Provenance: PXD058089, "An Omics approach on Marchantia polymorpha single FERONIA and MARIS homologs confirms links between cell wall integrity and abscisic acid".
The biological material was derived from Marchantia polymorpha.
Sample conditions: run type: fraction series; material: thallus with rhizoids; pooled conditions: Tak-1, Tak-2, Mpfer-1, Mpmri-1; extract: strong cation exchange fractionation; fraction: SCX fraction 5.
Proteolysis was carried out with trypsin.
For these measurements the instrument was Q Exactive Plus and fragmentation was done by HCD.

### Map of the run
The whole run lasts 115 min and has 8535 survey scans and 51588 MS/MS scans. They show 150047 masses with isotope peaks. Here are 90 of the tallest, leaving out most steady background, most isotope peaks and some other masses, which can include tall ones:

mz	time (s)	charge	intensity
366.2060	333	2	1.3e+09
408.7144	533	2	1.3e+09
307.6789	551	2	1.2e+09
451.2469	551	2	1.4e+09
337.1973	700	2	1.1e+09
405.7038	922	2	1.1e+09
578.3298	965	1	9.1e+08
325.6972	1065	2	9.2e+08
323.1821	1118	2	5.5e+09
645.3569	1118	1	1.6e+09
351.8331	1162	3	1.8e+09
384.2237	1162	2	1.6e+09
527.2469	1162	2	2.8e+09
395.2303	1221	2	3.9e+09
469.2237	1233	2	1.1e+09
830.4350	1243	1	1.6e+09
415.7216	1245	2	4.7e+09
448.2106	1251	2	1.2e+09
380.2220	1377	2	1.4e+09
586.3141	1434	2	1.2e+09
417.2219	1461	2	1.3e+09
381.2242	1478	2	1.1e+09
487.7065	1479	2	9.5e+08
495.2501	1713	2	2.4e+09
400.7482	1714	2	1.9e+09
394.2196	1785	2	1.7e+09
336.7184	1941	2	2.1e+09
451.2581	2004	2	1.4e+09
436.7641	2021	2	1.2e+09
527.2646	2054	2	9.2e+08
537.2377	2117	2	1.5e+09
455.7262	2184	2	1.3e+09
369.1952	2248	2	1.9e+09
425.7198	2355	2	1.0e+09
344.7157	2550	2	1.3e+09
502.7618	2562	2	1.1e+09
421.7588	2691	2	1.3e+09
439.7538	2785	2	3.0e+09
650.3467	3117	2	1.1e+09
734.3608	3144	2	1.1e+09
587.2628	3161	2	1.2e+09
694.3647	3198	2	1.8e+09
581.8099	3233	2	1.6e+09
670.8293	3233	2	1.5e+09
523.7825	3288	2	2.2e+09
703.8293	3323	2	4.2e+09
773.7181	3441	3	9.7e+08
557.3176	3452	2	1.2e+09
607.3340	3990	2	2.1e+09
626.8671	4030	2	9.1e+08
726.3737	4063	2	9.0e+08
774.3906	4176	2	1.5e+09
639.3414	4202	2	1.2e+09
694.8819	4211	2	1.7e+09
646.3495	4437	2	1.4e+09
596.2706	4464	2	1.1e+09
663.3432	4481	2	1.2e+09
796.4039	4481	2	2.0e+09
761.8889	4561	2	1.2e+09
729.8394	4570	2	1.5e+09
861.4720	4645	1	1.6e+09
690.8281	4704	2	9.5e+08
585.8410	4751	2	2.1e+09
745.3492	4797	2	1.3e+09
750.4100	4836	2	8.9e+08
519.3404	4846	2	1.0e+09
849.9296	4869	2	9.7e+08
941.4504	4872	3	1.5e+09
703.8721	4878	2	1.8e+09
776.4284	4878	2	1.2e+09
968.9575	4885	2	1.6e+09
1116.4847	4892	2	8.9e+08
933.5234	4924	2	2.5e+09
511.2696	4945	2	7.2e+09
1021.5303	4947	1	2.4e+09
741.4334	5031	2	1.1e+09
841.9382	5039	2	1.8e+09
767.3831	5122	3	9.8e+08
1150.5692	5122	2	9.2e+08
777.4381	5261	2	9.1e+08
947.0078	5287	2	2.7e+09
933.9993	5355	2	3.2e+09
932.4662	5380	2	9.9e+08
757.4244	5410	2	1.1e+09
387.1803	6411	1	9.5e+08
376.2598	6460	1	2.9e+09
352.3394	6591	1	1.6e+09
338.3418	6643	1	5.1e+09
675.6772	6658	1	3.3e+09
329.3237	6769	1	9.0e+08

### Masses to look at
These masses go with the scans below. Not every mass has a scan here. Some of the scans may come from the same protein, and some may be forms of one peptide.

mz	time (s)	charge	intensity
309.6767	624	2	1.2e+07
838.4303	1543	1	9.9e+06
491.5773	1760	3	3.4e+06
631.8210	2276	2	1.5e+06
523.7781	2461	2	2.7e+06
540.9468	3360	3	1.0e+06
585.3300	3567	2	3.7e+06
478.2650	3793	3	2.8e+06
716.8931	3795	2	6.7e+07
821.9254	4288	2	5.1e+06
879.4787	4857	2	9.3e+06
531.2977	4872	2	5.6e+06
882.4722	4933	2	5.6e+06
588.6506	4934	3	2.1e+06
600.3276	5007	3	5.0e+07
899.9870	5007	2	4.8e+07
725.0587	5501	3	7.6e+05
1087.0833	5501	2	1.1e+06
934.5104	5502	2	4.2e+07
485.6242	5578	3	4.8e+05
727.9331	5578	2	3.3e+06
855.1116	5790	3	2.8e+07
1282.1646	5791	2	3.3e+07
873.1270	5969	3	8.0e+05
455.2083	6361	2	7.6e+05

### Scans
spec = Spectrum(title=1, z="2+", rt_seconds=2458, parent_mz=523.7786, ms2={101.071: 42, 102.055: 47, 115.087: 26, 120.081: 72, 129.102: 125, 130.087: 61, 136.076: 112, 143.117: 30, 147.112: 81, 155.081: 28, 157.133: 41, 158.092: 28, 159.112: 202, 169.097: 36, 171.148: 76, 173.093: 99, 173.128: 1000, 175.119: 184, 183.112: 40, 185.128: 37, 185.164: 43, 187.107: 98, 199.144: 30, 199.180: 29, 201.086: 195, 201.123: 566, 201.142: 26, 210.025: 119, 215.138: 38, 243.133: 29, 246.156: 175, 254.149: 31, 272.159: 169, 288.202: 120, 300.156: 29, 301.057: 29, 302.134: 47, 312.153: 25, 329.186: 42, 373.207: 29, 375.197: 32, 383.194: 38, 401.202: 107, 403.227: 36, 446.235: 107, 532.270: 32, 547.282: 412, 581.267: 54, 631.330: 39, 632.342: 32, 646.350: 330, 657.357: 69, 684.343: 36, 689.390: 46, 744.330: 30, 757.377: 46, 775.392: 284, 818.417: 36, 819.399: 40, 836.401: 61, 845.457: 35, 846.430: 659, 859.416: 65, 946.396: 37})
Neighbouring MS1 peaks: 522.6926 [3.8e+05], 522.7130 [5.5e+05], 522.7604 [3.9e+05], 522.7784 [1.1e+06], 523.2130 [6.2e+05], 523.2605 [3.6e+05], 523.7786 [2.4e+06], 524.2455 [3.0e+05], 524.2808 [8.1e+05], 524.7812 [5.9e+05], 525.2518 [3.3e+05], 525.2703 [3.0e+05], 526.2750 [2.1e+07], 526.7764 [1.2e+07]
Peptide candidates:
#1 SLAEVTAEAR (0.99)
Source protein: 3,4-dihydroxy-2-butanone kinase (AXG93_3415s1380, A0A176WEB1)
Explained peaks:
175.119 y1
246.156 y2
375.197 y3
446.235 y4
547.282 y5
646.350 y6
775.392 y7
846.430 y8
201.123 b2
272.159 b3
401.202 b4
158.092 y1-NH3
757.377 y7-H2O
183.112 b2-H2O
254.149 b3-H2O
383.194 b4-H2O
173.128 a2
373.207 a4
155.081 int. TA-H2O
157.133 int. LA-CO
173.093 int. TA
185.128 int. LA
201.086 int. AE
300.156 int. AEV
302.134 int. TAE
102.055 imm. E

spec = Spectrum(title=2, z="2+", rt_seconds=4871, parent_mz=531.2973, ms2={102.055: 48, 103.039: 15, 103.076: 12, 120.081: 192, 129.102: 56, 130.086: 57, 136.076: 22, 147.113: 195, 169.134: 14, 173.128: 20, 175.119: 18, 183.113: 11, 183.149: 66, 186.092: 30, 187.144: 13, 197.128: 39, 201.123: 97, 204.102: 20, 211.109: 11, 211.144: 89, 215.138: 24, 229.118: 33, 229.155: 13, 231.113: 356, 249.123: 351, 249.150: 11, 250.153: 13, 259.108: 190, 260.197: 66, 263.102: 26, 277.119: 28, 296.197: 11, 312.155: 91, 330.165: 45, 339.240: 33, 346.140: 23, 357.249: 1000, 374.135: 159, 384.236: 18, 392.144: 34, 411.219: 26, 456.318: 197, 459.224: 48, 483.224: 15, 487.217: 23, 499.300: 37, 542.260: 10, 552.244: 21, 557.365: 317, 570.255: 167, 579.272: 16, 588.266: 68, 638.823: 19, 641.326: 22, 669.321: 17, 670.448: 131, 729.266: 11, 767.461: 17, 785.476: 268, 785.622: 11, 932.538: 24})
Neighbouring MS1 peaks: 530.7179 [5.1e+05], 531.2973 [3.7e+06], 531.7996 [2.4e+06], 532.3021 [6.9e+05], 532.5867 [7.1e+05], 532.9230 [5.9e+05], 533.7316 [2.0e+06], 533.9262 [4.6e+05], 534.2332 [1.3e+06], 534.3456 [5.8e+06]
Peptide candidates:
#1 EFDLTVPLK (0.99)
Source protein: Uncharacterized protein (AXG93_3671s1010, A0A176WJ51)
Explained peaks:
147.113 y1
260.197 y2
357.249 y3
456.318 y4
557.365 y5
670.448 y6
785.476 y7
932.538 y8
277.119 b2
392.144 b3
129.102 y1-H2O
130.086 y1-NH3
339.240 y3-H2O
767.461 y7-H2O
384.236 y7-H2O 2+
259.108 b2-H2O
374.135 b3-H2O
487.217 b4-H2O
588.266 b5-H2O
102.055 a1
249.123 a2
169.134 int. VP-CO
173.128 int. TV-CO
183.113 int. TV-H2O
183.149 int. PL-CO
187.144 int. LT-CO
197.128 int. VP
201.123 int. TV
211.144 int. PL
215.138 int. LT
229.118 int. DL
263.102 int. FD
312.155 int. DLT-H2O
330.165 int. DLT
120.081 imm. F

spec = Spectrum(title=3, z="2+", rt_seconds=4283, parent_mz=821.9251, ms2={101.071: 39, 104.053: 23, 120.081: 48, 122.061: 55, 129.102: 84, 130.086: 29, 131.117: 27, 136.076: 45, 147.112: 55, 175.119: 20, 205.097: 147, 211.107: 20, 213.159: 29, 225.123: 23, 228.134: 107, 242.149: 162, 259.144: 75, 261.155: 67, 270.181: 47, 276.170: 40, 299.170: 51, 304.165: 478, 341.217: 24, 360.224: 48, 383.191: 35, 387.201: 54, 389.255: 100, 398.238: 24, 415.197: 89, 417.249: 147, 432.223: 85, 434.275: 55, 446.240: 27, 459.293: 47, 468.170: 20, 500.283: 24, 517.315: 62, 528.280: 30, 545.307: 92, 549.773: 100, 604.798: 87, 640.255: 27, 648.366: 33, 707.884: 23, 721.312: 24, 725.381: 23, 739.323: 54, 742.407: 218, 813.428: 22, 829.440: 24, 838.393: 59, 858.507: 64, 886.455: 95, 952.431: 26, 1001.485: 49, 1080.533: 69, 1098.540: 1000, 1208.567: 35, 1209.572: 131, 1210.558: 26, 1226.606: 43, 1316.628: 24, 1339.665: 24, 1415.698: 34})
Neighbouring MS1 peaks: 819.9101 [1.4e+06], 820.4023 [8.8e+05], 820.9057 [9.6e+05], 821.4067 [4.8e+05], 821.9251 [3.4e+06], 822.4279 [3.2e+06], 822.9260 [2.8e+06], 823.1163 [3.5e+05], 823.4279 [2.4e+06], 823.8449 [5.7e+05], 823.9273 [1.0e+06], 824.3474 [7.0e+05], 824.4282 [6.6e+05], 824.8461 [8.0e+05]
Peptide candidates:
#1 FGVLQPDGSPGEVVNK (0.99)
Source protein: Uncharacterized protein (AXG93_3671s1010, A0A176WJ51)
Explained peaks:
147.112 y1
261.155 y2
360.224 y3
459.293 y4
742.407 y7
829.440 y8
886.455 y9
1001.485 y10
1098.540 y11
549.773 y11 2+
1226.606 y12
205.097 b2
304.165 b3
417.249 b4
545.307 b5
129.102 y1-H2O
130.086 y1-NH3
725.381 y7-NH3
1080.533 y11-H2O
1209.572 y12-NH3
604.798 y12-H2O 2+
528.280 b5-NH3
276.170 a3
389.255 a4
517.315 a5
213.159 int. VL
242.149 int. LQ
270.181 int. GVL
341.217 int. VLQ
383.191 int. PGEV
398.238 int. GVLQ
101.071 imm. Q
120.081 imm. F

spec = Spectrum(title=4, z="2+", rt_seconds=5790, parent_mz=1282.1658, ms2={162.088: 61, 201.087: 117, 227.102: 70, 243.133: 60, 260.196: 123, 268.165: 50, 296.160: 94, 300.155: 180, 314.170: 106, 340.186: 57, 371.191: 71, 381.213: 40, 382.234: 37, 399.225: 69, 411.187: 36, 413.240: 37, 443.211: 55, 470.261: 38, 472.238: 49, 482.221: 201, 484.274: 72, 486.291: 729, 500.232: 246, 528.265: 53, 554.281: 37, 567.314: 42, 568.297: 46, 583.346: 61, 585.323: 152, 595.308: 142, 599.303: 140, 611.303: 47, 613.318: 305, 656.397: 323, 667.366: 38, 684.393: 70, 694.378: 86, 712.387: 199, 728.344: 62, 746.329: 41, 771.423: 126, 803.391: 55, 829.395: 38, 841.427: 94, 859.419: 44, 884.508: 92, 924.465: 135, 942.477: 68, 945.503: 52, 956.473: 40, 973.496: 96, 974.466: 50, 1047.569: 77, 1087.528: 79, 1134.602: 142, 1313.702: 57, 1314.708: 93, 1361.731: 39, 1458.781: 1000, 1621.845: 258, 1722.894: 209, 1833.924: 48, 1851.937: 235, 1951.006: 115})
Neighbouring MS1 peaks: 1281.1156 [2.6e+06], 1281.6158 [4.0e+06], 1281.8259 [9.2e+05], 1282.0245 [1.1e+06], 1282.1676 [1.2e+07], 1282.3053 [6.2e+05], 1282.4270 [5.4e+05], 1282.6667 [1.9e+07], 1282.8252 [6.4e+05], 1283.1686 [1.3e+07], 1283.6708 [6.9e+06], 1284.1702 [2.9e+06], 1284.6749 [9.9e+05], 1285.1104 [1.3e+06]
Peptide candidates:
#1 EAIEGLVETYPNLSYLDGLPEIK (0.99)
Source protein: 3,4-dihydroxy-2-butanone kinase (AXG93_3415s1380, A0A176WEB1)
Explained peaks:
260.196 y2
486.291 y4
656.397 y6
771.423 y7
884.508 y8
1047.569 y9
1134.602 y10
1361.731 y12
1458.781 y13
1621.845 y14
1722.894 y15
1851.937 y16
1951.006 y17
201.087 b2
314.170 b3
443.211 b4
500.232 b5
613.318 b6
712.387 b7
841.427 b8
942.477 b9
1833.924 y16-H2O
296.160 b3-H2O
482.221 b5-H2O
595.308 b6-H2O
694.378 b7-H2O
924.465 b9-H2O
1087.528 b10-H2O
472.238 a5
585.323 a6
684.393 a7
227.102 int. PE
243.133 int. IE
268.165 int. GLP
300.155 int. IEG
340.186 int. LPE
371.191 int. AIEG
399.225 int. EGLV
413.240 int. IEGL

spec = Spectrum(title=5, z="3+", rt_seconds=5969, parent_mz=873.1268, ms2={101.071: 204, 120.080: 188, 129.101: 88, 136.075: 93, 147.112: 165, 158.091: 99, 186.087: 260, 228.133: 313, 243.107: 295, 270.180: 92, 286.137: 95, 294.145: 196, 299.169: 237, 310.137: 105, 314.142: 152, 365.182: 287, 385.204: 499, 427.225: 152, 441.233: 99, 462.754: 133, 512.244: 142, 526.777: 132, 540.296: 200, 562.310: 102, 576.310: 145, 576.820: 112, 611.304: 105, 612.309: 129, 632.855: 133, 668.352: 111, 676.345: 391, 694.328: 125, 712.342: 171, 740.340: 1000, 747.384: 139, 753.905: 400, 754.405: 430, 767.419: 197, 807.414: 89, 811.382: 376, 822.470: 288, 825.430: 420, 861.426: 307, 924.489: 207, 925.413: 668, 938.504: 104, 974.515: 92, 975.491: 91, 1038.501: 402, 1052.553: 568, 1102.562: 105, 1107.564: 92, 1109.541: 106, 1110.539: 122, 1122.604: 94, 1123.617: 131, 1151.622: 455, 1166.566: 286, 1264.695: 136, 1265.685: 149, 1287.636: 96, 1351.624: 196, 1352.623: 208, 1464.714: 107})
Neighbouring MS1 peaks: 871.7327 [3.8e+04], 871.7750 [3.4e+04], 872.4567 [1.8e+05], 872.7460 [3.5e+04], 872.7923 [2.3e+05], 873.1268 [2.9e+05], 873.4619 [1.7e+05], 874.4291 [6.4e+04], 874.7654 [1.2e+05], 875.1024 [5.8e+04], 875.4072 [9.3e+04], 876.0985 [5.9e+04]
Peptide candidates: unassigned

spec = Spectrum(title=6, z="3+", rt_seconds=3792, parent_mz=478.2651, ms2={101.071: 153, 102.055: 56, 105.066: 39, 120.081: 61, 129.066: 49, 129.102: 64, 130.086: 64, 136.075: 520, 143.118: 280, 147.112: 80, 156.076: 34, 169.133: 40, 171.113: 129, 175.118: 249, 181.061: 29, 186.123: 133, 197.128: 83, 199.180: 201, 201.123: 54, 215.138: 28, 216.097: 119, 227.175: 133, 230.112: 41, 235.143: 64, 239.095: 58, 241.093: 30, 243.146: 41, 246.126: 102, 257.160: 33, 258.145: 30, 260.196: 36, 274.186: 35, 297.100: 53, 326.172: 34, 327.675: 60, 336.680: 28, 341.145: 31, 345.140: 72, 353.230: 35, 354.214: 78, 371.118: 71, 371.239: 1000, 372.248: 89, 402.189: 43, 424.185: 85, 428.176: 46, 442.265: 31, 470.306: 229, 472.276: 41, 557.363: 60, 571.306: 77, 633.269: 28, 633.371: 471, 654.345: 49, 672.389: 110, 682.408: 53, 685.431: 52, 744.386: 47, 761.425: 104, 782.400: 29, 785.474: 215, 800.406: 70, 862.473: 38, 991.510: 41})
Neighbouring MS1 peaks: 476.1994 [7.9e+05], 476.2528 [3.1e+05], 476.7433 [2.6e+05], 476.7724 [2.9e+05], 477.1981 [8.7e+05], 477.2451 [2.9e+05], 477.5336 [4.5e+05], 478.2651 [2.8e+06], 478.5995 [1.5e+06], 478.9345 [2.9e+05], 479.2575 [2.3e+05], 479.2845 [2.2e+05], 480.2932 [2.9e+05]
Peptide candidates:
#1 ILSQETQYVPVR (0.99)
Source protein: 3,4-dihydroxy-2-butanone kinase (AXG93_3415s1380, A0A176WEB1)
Explained peaks:
175.118 y1
274.186 y2
371.239 y3
186.123 y3 2+
470.306 y4
633.371 y5
761.425 y6
862.473 y7
991.510 y8
227.175 b2
442.265 b4
571.306 b5
800.406 b7
257.160 y2-NH3
353.230 y3-H2O
354.214 y3-NH3
654.345 b6-H2O
782.400 b7-H2O
199.180 a2
169.133 int. VP-CO
197.128 int. VP
201.123 int. LS
216.097 int. SQ
230.112 int. TQ
345.140 int. SQE
101.071 imm. Q
102.055 imm. E
136.075 imm. Y

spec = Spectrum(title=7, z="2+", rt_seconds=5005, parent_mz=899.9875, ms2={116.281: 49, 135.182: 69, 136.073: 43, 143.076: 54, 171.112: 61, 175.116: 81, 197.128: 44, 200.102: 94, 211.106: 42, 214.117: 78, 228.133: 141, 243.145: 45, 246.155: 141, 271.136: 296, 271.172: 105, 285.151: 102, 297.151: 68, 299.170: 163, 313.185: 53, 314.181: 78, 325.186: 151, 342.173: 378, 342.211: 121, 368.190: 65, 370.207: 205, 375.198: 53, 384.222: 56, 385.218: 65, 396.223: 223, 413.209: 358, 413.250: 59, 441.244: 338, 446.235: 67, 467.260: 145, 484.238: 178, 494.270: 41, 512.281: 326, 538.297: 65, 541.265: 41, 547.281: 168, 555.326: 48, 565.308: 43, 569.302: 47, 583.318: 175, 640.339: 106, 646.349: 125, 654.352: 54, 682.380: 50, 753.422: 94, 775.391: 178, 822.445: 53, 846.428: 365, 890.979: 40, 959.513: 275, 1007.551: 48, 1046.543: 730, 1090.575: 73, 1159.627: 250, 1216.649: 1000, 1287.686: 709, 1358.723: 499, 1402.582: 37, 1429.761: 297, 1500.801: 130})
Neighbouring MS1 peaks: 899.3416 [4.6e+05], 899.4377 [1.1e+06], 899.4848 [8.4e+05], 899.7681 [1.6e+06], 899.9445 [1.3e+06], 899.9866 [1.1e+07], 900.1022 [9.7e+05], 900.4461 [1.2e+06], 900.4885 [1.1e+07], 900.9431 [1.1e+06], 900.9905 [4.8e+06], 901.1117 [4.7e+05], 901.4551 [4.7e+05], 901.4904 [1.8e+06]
Compared with scan 1, this peptide measures about 752.42 Da heavier. The peaks in common include scan 1's y1, y2, y3, y4, y5, y6, y7 and y8.
Peptide candidates:
#1 VAGAAAAAGLSLAEVTAEAR (0.99)
Source protein: 3,4-dihydroxy-2-butanone kinase (AXG93_3415s1380, A0A176WEB1)
Explained peaks:
175.116 y1
246.155 y2
375.198 y3
446.235 y4
547.281 y5
646.349 y6
775.391 y7
846.428 y8
959.513 y9
1046.543 y10
1159.627 y11
1216.649 y12
1287.686 y13
1358.723 y14
1429.761 y15
1500.801 y16
171.112 b2
228.133 b3
299.170 b4
370.207 b5
441.244 b6
512.281 b7
583.318 b8
640.339 b9
753.422 b10
494.270 b7-H2O
565.308 b8-H2O
822.445 b11-H2O
342.211 a5
413.250 a6
555.326 a8
890.979 precursor-H2O 2+
200.102 int. AGA
214.117 int. AAA
313.185 int. AAGL

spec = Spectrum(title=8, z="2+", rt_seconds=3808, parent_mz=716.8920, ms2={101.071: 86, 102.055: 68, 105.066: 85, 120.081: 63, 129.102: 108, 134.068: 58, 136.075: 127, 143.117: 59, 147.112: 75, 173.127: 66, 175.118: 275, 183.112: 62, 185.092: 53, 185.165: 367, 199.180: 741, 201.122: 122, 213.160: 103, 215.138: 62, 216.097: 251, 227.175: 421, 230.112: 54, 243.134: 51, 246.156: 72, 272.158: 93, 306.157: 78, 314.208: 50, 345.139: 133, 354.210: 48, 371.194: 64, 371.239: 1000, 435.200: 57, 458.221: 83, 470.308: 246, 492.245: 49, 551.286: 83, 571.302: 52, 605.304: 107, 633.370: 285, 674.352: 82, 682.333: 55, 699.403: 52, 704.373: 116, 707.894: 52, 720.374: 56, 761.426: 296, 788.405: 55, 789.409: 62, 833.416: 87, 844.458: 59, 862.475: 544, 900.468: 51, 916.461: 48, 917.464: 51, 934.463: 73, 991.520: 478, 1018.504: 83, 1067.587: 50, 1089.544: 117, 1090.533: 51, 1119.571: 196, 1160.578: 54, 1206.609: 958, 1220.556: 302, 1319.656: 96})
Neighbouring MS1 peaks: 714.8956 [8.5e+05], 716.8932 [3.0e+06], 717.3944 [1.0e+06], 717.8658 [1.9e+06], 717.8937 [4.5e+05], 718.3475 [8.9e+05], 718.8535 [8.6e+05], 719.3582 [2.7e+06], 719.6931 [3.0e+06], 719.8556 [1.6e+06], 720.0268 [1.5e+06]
Same neutral mass as scan 6, in a different charge state and at about the same time. Shared peaks include scan 6's b5, y1, y3, y4, y5, y6, y7 and y8.
Peptide candidates:
#1 ILSQETQYVPVR (0.99)
Source protein: 3,4-dihydroxy-2-butanone kinase (AXG93_3415s1380, A0A176WEB1)
Explained peaks:
175.118 y1
371.239 y3
470.308 y4
633.370 y5
761.426 y6
862.475 y7
991.520 y8
1119.571 y9
1206.609 y10
227.175 b2
314.208 b3
571.302 b5
354.210 y3-NH3
844.458 y7-H2O
551.286 y9-H2O 2+
199.180 a2
173.127 int. LS-CO
183.112 int. LS-H2O
201.122 int. LS
216.097 int. SQ
230.112 int. TQ
345.139 int. SQE
458.221 int. LSQE
492.245 int. TQYV
101.071 imm. Q
102.055 imm. E
136.075 imm. Y

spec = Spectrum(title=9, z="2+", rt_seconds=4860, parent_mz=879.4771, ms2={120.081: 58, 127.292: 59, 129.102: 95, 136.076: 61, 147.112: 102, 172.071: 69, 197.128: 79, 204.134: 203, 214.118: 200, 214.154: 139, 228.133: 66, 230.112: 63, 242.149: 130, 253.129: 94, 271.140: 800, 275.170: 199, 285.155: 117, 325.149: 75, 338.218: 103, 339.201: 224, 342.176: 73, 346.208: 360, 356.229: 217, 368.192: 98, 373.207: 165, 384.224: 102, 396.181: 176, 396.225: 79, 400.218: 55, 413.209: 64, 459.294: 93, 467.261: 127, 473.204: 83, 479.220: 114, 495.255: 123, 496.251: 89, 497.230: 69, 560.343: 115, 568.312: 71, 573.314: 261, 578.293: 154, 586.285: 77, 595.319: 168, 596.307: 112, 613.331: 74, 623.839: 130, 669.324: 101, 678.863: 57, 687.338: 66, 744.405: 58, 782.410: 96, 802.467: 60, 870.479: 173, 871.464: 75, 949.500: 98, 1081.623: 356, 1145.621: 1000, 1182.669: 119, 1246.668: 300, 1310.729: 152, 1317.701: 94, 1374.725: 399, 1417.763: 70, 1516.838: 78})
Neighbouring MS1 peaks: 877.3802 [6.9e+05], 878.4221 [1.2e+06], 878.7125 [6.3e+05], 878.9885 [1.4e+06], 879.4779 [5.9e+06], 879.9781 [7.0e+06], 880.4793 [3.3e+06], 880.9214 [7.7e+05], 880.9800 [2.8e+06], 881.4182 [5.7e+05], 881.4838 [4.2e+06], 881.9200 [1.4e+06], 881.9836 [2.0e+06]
Peptide candidates:
#1 VNGLGATPVM(+15.99)ELTIAAGK (0.99)
Source protein: 3,4-dihydroxy-2-butanone kinase (AXG93_3415s1380, A0A176WEB1)
Explained peaks:
147.112 y1
204.134 y2
275.170 y3
346.208 y4
459.294 y5
560.343 y6
802.467 y8
949.500 y9
1145.621 y11
573.314 y11 2+
1246.668 y12
623.839 y12 2+
1317.701 y13
1374.725 y14
744.405 y15 2+
214.118 b2
271.140 b3
384.224 b4
613.331 b7
129.102 y1-H2O
1081.623 y11-CH4SO
1182.669 y12-CH4SO
1310.729 y14-CH4SO
678.863 y14-H2O 2+
253.129 b3-H2O
495.255 b6-NH3
595.319 b7-H2O
596.307 b7-NH3
356.229 a4
172.071 int. NG
197.128 int. PV
228.133 int. GLG
230.112 int. GAT
242.149 int. LGA
285.155 int. NGL
342.176 int. NGLG
473.204 int. PVM(+15.99)E
687.338 int. PVM(+15.99)ELT

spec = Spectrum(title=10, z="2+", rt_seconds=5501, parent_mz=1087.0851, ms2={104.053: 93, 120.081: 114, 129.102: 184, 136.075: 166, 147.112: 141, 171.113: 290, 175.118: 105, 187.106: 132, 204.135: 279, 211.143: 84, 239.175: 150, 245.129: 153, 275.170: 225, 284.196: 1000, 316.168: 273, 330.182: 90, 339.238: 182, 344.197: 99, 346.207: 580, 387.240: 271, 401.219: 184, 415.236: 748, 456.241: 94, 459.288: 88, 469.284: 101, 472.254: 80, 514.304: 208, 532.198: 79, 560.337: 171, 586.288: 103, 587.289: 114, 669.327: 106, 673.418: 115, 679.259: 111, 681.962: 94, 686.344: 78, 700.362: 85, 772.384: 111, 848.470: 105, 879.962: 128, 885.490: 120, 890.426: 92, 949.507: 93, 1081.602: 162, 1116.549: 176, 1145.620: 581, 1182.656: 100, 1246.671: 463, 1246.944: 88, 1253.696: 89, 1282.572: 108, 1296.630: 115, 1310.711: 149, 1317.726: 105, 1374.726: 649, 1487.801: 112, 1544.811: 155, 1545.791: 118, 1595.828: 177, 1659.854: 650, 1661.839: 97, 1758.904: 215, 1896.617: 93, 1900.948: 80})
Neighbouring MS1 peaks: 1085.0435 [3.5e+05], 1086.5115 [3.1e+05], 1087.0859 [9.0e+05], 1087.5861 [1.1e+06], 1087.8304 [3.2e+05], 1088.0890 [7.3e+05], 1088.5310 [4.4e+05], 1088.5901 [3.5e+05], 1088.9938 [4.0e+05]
Compared with scan 9, this peptide measures about 415.22 Da heavier. Shared peaks include that scan's y4, y5, y6, y9, y11, y12, y13 and y14. Shifted by that mass: that scan's b3 to 686.344 (b7 here).
Peptide candidates:
#1 VALMVN(+0.98)GLGATPVM(+15.99)ELTIAAGK (0.95)
Source protein: 3,4-dihydroxy-2-butanone kinase (AXG93_3415s1380, A0A176WEB1)
Explained peaks:
147.112 y1
204.135 y2
275.170 y3
346.207 y4
459.288 y5
560.337 y6
673.418 y7
949.507 y9
1145.620 y11
1246.671 y12
1317.726 y13
1374.726 y14
1487.801 y15
1544.811 y16
1659.854 y17
1758.904 y18
879.962 y18 2+
171.113 b2
284.196 b3
415.236 b4
514.304 b5
686.344 b7
129.102 y1-H2O
187.106 y2-NH3
669.327 b7-NH3
1595.828 b16-H2O
387.240 a4
245.129 int. LM
316.168 int. ALM
344.197 int. LMV
586.288 int. PVM(+15.99)EL
104.053 imm. M

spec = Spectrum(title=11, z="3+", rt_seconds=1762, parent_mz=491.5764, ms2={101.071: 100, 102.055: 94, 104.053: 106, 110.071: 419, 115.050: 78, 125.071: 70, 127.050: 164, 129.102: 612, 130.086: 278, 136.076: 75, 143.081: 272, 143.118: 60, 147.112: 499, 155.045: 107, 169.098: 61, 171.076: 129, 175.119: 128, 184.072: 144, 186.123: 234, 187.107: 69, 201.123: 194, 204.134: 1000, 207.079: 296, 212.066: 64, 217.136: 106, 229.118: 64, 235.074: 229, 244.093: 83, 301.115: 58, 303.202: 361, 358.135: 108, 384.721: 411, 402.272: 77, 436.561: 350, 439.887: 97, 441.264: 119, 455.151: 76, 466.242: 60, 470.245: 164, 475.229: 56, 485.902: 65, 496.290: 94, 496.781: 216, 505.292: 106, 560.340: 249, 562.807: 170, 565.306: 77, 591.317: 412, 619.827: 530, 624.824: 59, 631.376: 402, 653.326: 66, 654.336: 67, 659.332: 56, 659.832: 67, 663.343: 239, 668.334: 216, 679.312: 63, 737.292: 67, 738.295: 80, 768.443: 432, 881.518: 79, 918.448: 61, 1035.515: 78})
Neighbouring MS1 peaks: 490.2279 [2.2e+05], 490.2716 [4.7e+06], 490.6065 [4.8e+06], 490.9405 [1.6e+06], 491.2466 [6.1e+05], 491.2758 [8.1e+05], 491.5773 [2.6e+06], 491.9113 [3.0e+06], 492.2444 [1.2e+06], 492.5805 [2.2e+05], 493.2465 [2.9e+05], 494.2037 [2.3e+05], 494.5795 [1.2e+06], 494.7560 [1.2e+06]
Peptide candidates:
#1 M(+15.99)SGGDQIHAGTVVGK (0.75)
Explained peaks:
147.112 y1
204.134 y2
303.202 y3
402.272 y4
560.340 y6
631.376 y7
384.721 y8 2+
881.518 y9
441.264 y9 2+
505.292 y10 2+
562.807 y11 2+
591.317 y12 2+
619.827 y13 2+
663.343 y14 2+
235.074 b2
129.102 y1-H2O
130.086 y1-NH3
186.123 y2-H2O
187.107 y2-NH3
496.290 y10-H2O 2+
496.781 y10-NH3 2+
654.336 y14-H2O 2+
171.076 b2-CH4SO
207.079 a2
470.245 precursor-CH4SO 3+
485.902 precursor-NH3 3+
115.050 int. GG
201.123 int. TV
244.093 int. DQ
301.115 int. GDQ
358.135 int. GGDQ
101.071 imm. Q
104.053 imm. M
110.071 imm. H

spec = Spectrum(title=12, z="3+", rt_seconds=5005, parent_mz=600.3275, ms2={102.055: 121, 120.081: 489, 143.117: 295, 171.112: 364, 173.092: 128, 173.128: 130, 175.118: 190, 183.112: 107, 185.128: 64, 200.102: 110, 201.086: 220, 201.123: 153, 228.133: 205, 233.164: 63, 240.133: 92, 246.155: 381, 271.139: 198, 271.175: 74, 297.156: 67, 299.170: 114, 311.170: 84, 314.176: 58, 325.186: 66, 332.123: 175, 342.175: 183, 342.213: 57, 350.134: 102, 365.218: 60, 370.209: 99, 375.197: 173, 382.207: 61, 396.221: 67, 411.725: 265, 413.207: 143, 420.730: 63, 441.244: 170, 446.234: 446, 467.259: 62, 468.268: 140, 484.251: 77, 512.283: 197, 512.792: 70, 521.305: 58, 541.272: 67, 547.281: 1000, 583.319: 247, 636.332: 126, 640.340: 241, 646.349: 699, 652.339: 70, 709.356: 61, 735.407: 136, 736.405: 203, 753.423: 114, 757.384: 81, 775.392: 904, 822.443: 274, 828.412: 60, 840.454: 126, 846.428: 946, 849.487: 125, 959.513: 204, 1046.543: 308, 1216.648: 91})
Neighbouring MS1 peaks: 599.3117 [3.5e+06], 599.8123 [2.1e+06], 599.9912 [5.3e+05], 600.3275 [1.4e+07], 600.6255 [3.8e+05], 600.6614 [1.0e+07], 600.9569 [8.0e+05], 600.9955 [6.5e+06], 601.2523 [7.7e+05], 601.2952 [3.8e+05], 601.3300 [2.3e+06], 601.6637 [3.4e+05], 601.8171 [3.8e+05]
The same neutral mass as scan 7, at another charge and at about the same time. The peaks in common include that scan's y4, y5, y6, y7, y8, y9, y10 and y12.
Peptide candidates:
#1 VAGAAAAAGLSLAEVTAEAR (0.99)
Source protein: 3,4-dihydroxy-2-butanone kinase (AXG93_3415s1380, A0A176WEB1)
Explained peaks:
175.118 y1
246.155 y2
375.197 y3
446.234 y4
547.281 y5
646.349 y6
775.392 y7
846.428 y8
959.513 y9
1046.543 y10
1216.648 y12
171.112 b2
228.133 b3
299.170 b4
370.209 b5
441.244 b6
512.283 b7
583.319 b8
640.340 b9
753.423 b10
840.454 b11
757.384 y7-H2O
828.412 y8-H2O
735.407 b10-H2O
822.443 b11-H2O
143.117 a2
271.175 a4
342.213 a5
173.092 int. TA
173.128 int. LS-CO
183.112 int. LS-H2O
185.128 int. LA
200.102 int. AGA
201.086 int. AE
201.123 int. LS
271.139 int. AGAA
102.055 imm. E

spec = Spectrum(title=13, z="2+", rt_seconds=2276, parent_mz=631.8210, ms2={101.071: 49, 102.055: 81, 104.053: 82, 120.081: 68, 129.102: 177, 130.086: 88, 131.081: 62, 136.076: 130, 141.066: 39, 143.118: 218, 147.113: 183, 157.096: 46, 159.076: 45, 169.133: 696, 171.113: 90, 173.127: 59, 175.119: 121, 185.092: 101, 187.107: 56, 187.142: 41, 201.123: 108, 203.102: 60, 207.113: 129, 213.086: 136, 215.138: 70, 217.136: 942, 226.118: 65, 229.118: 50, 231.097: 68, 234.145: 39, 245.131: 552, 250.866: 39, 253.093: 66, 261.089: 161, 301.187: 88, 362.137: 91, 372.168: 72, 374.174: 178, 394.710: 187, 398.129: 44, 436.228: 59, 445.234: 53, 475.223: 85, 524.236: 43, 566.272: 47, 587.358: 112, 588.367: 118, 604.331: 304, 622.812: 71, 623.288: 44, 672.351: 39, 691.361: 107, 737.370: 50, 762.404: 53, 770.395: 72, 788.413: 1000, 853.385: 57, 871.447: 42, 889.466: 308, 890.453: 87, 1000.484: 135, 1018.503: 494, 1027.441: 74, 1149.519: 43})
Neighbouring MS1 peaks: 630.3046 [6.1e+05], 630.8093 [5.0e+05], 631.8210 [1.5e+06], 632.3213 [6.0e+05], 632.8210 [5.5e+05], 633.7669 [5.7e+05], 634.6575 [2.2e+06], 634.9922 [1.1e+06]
Peptide candidates:
#1 LMETPSPTTSAK (0.99)
Source protein: 3,4-dihydroxy-2-butanone kinase (AXG93_3415s1380, A0A176WEB1)
Explained peaks:
147.113 y1
604.331 y6
691.361 y7
788.413 y8
394.710 y8 2+
889.466 y9
445.234 y9 2+
1018.503 y10
245.131 b2
374.174 b3
475.223 b4
129.102 y1-H2O
130.086 y1-NH3
201.123 y2-NH3
871.447 y9-H2O
436.228 y9-H2O 2+
1000.484 y10-H2O
566.272 y11-H2O 2+
217.136 a2
622.812 precursor-H2O 2+
131.081 int. SA-CO
141.066 int. SA-H2O
157.096 int. PS-CO
159.076 int. SA
185.092 int. PS
203.102 int. TT
213.086 int. ET-H2O
231.097 int. ET
261.089 int. ME
362.137 int. MET
102.055 imm. E
104.053 imm. M

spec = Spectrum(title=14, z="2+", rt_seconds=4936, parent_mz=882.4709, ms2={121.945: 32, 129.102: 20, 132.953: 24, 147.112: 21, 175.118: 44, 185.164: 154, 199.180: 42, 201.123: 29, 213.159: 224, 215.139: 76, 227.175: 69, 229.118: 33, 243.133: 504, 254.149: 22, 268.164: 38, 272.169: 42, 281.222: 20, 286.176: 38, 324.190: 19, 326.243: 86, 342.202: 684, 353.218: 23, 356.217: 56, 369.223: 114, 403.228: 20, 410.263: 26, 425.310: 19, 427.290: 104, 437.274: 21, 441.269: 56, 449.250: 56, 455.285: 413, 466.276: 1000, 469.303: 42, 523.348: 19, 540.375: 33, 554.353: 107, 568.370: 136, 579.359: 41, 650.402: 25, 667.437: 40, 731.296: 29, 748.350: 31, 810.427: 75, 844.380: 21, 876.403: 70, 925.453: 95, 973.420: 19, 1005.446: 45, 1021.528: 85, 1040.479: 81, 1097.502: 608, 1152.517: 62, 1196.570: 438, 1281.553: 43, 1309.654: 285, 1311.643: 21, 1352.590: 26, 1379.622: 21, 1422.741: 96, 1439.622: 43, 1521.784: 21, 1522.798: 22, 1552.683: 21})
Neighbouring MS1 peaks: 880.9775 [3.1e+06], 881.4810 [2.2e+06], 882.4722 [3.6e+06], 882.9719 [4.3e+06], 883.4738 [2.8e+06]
Peptide candidates:
#1 IEVIIVGDDC(+57.02)ALPPPR (0.99)
Source protein: 3,4-dihydroxy-2-butanone kinase (AXG93_3415s1380, A0A176WEB1)
Explained peaks:
175.118 y1
272.169 y2
369.223 y3
466.276 y4
579.359 y5
650.402 y6
810.427 y7
925.453 y8
1040.479 y9
1097.502 y10
1196.570 y11
1309.654 y12
1422.741 y13
243.133 b2
342.202 b3
455.285 b4
568.370 b5
667.437 b6
449.250 y4-NH3
324.190 b3-H2O
437.274 b4-H2O
215.139 a2
427.290 a4
540.375 a5
185.164 int. VI-CO
199.180 int. II-CO
201.123 int. EV-CO
213.159 int. VI
227.175 int. II
229.118 int. EV
326.243 int. VII
425.310 int. VIIV

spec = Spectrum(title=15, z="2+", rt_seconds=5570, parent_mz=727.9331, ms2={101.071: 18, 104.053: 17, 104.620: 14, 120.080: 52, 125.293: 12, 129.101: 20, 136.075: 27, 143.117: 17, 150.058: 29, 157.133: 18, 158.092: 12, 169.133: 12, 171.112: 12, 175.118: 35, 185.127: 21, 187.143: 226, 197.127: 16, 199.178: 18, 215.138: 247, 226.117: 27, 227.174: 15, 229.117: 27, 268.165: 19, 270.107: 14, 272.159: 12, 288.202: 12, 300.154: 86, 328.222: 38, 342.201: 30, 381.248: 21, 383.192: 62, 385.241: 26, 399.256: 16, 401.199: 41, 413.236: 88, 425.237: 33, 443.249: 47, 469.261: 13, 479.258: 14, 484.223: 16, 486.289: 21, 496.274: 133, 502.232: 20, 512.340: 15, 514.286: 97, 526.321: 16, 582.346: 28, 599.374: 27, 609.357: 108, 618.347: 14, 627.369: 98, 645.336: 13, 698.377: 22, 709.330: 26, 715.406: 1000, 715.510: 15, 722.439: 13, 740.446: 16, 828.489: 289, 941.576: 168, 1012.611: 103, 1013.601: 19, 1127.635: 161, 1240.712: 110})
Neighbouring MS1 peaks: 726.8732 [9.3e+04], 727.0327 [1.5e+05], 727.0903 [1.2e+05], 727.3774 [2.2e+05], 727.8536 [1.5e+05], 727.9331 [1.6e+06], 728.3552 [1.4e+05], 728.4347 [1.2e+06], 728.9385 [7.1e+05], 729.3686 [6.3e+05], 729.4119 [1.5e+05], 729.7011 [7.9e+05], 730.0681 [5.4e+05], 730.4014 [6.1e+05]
Peptide candidates:
#1 TLLDALIPASTALR (0.99)
Source protein: 3,4-dihydroxy-2-butanone kinase (AXG93_3415s1380, A0A176WEB1)
Explained peaks:
175.118 y1
288.202 y2
618.347 y6
715.406 y7
828.489 y8
941.576 y9
1012.611 y10
1127.635 y11
1240.712 y12
215.138 b2
328.222 b3
443.249 b4
514.286 b5
627.369 b6
740.446 b7
158.092 y1-NH3
698.377 y7-NH3
197.127 b2-H2O
425.237 b4-H2O
496.274 b5-H2O
609.357 b6-H2O
722.439 b7-H2O
187.143 a2
486.289 a5
599.374 a6
157.133 int. AL-CO
185.127 int. AL
199.178 int. LL-CO
227.174 int. LL
229.117 int. LD
300.154 int. LDA
342.201 int. LLD
413.236 int. LLDA

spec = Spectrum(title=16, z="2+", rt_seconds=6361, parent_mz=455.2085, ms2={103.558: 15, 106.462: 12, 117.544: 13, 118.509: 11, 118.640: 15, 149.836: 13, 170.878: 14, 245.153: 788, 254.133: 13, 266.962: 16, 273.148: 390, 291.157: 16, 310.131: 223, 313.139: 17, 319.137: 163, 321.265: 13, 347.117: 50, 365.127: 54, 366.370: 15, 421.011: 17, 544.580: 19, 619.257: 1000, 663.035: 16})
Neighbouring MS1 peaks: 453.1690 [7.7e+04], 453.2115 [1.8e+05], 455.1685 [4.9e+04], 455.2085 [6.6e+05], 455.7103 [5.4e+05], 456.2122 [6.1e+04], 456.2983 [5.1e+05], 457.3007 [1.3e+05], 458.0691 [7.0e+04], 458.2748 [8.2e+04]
Peptide candidates: not identified

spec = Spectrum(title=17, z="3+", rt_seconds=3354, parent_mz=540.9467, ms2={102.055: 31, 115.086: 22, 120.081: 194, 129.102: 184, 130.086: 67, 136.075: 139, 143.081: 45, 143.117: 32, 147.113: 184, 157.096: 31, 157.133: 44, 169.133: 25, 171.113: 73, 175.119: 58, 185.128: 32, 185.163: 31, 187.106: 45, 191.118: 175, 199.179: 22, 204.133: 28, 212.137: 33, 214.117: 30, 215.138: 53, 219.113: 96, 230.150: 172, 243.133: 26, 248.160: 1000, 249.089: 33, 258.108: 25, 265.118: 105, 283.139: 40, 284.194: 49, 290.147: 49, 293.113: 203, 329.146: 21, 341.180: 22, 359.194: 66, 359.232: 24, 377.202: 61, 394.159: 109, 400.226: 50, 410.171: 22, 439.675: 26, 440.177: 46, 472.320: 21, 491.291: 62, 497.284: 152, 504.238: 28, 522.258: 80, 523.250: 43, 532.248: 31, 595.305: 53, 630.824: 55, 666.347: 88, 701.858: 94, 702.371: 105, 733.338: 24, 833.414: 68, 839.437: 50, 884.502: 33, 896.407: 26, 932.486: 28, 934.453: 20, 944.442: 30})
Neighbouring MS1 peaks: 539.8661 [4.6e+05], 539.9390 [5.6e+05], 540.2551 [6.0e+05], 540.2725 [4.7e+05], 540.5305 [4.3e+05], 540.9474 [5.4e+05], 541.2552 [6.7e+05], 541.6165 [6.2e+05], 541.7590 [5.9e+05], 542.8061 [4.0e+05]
Peptide candidates:
#1 AFAAAADAAEKGVEATK (0.85)
Source protein: 3,4-dihydroxy-2-butanone kinase (AXG93_3415s1380, A0A176WEB1)
Explained peaks:
147.113 y1
248.160 y2
595.305 y12 2+
630.824 y13 2+
666.347 y14 2+
701.858 y15 2+
219.113 b2
290.147 b3
129.102 y1-H2O
130.086 y1-NH3
230.150 y2-H2O
191.118 a2
115.086 int. AA-CO
143.081 int. AA
157.096 int. GV
214.117 int. AAA
258.108 int. AAD
329.146 int. AAAD
102.055 imm. E
120.081 imm. F

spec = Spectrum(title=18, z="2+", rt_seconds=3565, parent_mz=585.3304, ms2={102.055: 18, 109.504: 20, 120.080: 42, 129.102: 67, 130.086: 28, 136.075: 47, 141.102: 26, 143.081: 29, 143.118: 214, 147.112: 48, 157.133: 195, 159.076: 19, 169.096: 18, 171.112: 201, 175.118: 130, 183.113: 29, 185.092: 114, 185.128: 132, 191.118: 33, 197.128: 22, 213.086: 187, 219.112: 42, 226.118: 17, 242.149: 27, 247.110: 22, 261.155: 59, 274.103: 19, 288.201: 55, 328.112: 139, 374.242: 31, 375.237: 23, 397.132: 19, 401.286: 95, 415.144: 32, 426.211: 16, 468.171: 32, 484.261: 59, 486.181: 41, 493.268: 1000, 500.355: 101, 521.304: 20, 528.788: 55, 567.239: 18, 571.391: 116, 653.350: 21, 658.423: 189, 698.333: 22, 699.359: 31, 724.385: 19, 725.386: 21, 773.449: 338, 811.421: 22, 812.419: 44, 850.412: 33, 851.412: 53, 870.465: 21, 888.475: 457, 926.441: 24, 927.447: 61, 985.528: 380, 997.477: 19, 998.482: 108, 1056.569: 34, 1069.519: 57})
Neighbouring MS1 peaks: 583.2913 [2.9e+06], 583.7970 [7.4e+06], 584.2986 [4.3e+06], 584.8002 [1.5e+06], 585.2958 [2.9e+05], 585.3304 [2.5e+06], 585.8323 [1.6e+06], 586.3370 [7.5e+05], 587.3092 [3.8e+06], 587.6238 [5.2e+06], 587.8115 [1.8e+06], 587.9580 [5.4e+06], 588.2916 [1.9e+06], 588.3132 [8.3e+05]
Peptide candidates:
#1 IAPDDSAVIIR (0.99)
Source protein: Uncharacterized protein (AXG93_3671s1010, A0A176WJ51)
Explained peaks:
175.118 y1
288.201 y2
401.286 y3
500.355 y4
571.391 y5
658.423 y6
773.449 y7
888.475 y8
985.528 y9
493.268 y9 2+
1056.569 y10
528.788 y10 2+
185.128 b2
870.465 y8-H2O
484.261 y9-H2O 2+
157.133 a2
141.102 int. AP-CO
143.118 int. AV-CO
159.076 int. SA
169.096 int. AP
171.112 int. AV
185.092 int. PD-CO
213.086 int. PD
274.103 int. DSA
328.112 int. PDD
415.144 int. PDDS
486.181 int. PDDSA

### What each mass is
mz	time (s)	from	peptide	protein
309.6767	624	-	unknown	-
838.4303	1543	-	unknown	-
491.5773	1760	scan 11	M(+15.99)SGGDQIHAGTVVGK (uncertain)	-
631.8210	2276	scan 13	LMETPSPTTSAK	3,4-dihydroxy-2-butanone kinase (A0A176WEB1)
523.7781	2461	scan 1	SLAEVTAEAR	3,4-dihydroxy-2-butanone kinase (A0A176WEB1)
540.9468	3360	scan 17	AFAAAADAAEKGVEATK	3,4-dihydroxy-2-butanone kinase (A0A176WEB1)
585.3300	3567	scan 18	IAPDDSAVIIR	Uncharacterized protein (A0A176WJ51)
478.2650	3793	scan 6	ILSQETQYVPVR	3,4-dihydroxy-2-butanone kinase (A0A176WEB1)
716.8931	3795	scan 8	ILSQETQYVPVR	3,4-dihydroxy-2-butanone kinase (A0A176WEB1)
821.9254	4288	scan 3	FGVLQPDGSPGEVVNK	Uncharacterized protein (A0A176WJ51)
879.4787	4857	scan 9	VNGLGATPVM(+15.99)ELTIAAGK	3,4-dihydroxy-2-butanone kinase (A0A176WEB1)
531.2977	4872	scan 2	EFDLTVPLK	Uncharacterized protein (A0A176WJ51)
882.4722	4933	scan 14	IEVIIVGDDC(+57.02)ALPPPR	3,4-dihydroxy-2-butanone kinase (A0A176WEB1)
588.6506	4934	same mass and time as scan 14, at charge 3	IEVIIVGDDC(+57.02)ALPPPR	3,4-dihydroxy-2-butanone kinase (A0A176WEB1)
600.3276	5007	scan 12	VAGAAAAAGLSLAEVTAEAR	3,4-dihydroxy-2-butanone kinase (A0A176WEB1)
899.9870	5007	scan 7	VAGAAAAAGLSLAEVTAEAR	3,4-dihydroxy-2-butanone kinase (A0A176WEB1)
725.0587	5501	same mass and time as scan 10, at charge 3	VALMVN(+0.98)GLGATPVM(+15.99)ELTIAAGK	3,4-dihydroxy-2-butanone kinase (A0A176WEB1)
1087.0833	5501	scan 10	VALMVN(+0.98)GLGATPVM(+15.99)ELTIAAGK	3,4-dihydroxy-2-butanone kinase (A0A176WEB1)
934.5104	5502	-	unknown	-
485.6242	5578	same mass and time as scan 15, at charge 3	TLLDALIPASTALR	3,4-dihydroxy-2-butanone kinase (A0A176WEB1)
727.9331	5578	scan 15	TLLDALIPASTALR	3,4-dihydroxy-2-butanone kinase (A0A176WEB1)
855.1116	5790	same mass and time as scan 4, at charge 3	EAIEGLVETYPNLSYLDGLPEIK	3,4-dihydroxy-2-butanone kinase (A0A176WEB1)
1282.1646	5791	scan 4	EAIEGLVETYPNLSYLDGLPEIK	3,4-dihydroxy-2-butanone kinase (A0A176WEB1)
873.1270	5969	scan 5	unknown	-
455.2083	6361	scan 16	unknown	-

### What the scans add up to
- Scans 1, 4, 6, 7, 8, 9, 10, 12, 13, 14, 15 and 17: 10 peptides of 3,4-dihydroxy-2-butanone kinase (AXG93_3415s1380, A0A176WEB1). These scans cover residues 17-39, 135-150, 167-186, 249-260, 265-286, 469-480, 505-518 and 530-546 of its 592 residues.
- Scans 2, 3 and 18: 3 peptides of Uncharacterized protein (AXG93_3671s1010, A0A176WJ51). These scans cover residues 492-500, 693-703 and 918-933 of its 1333 residues.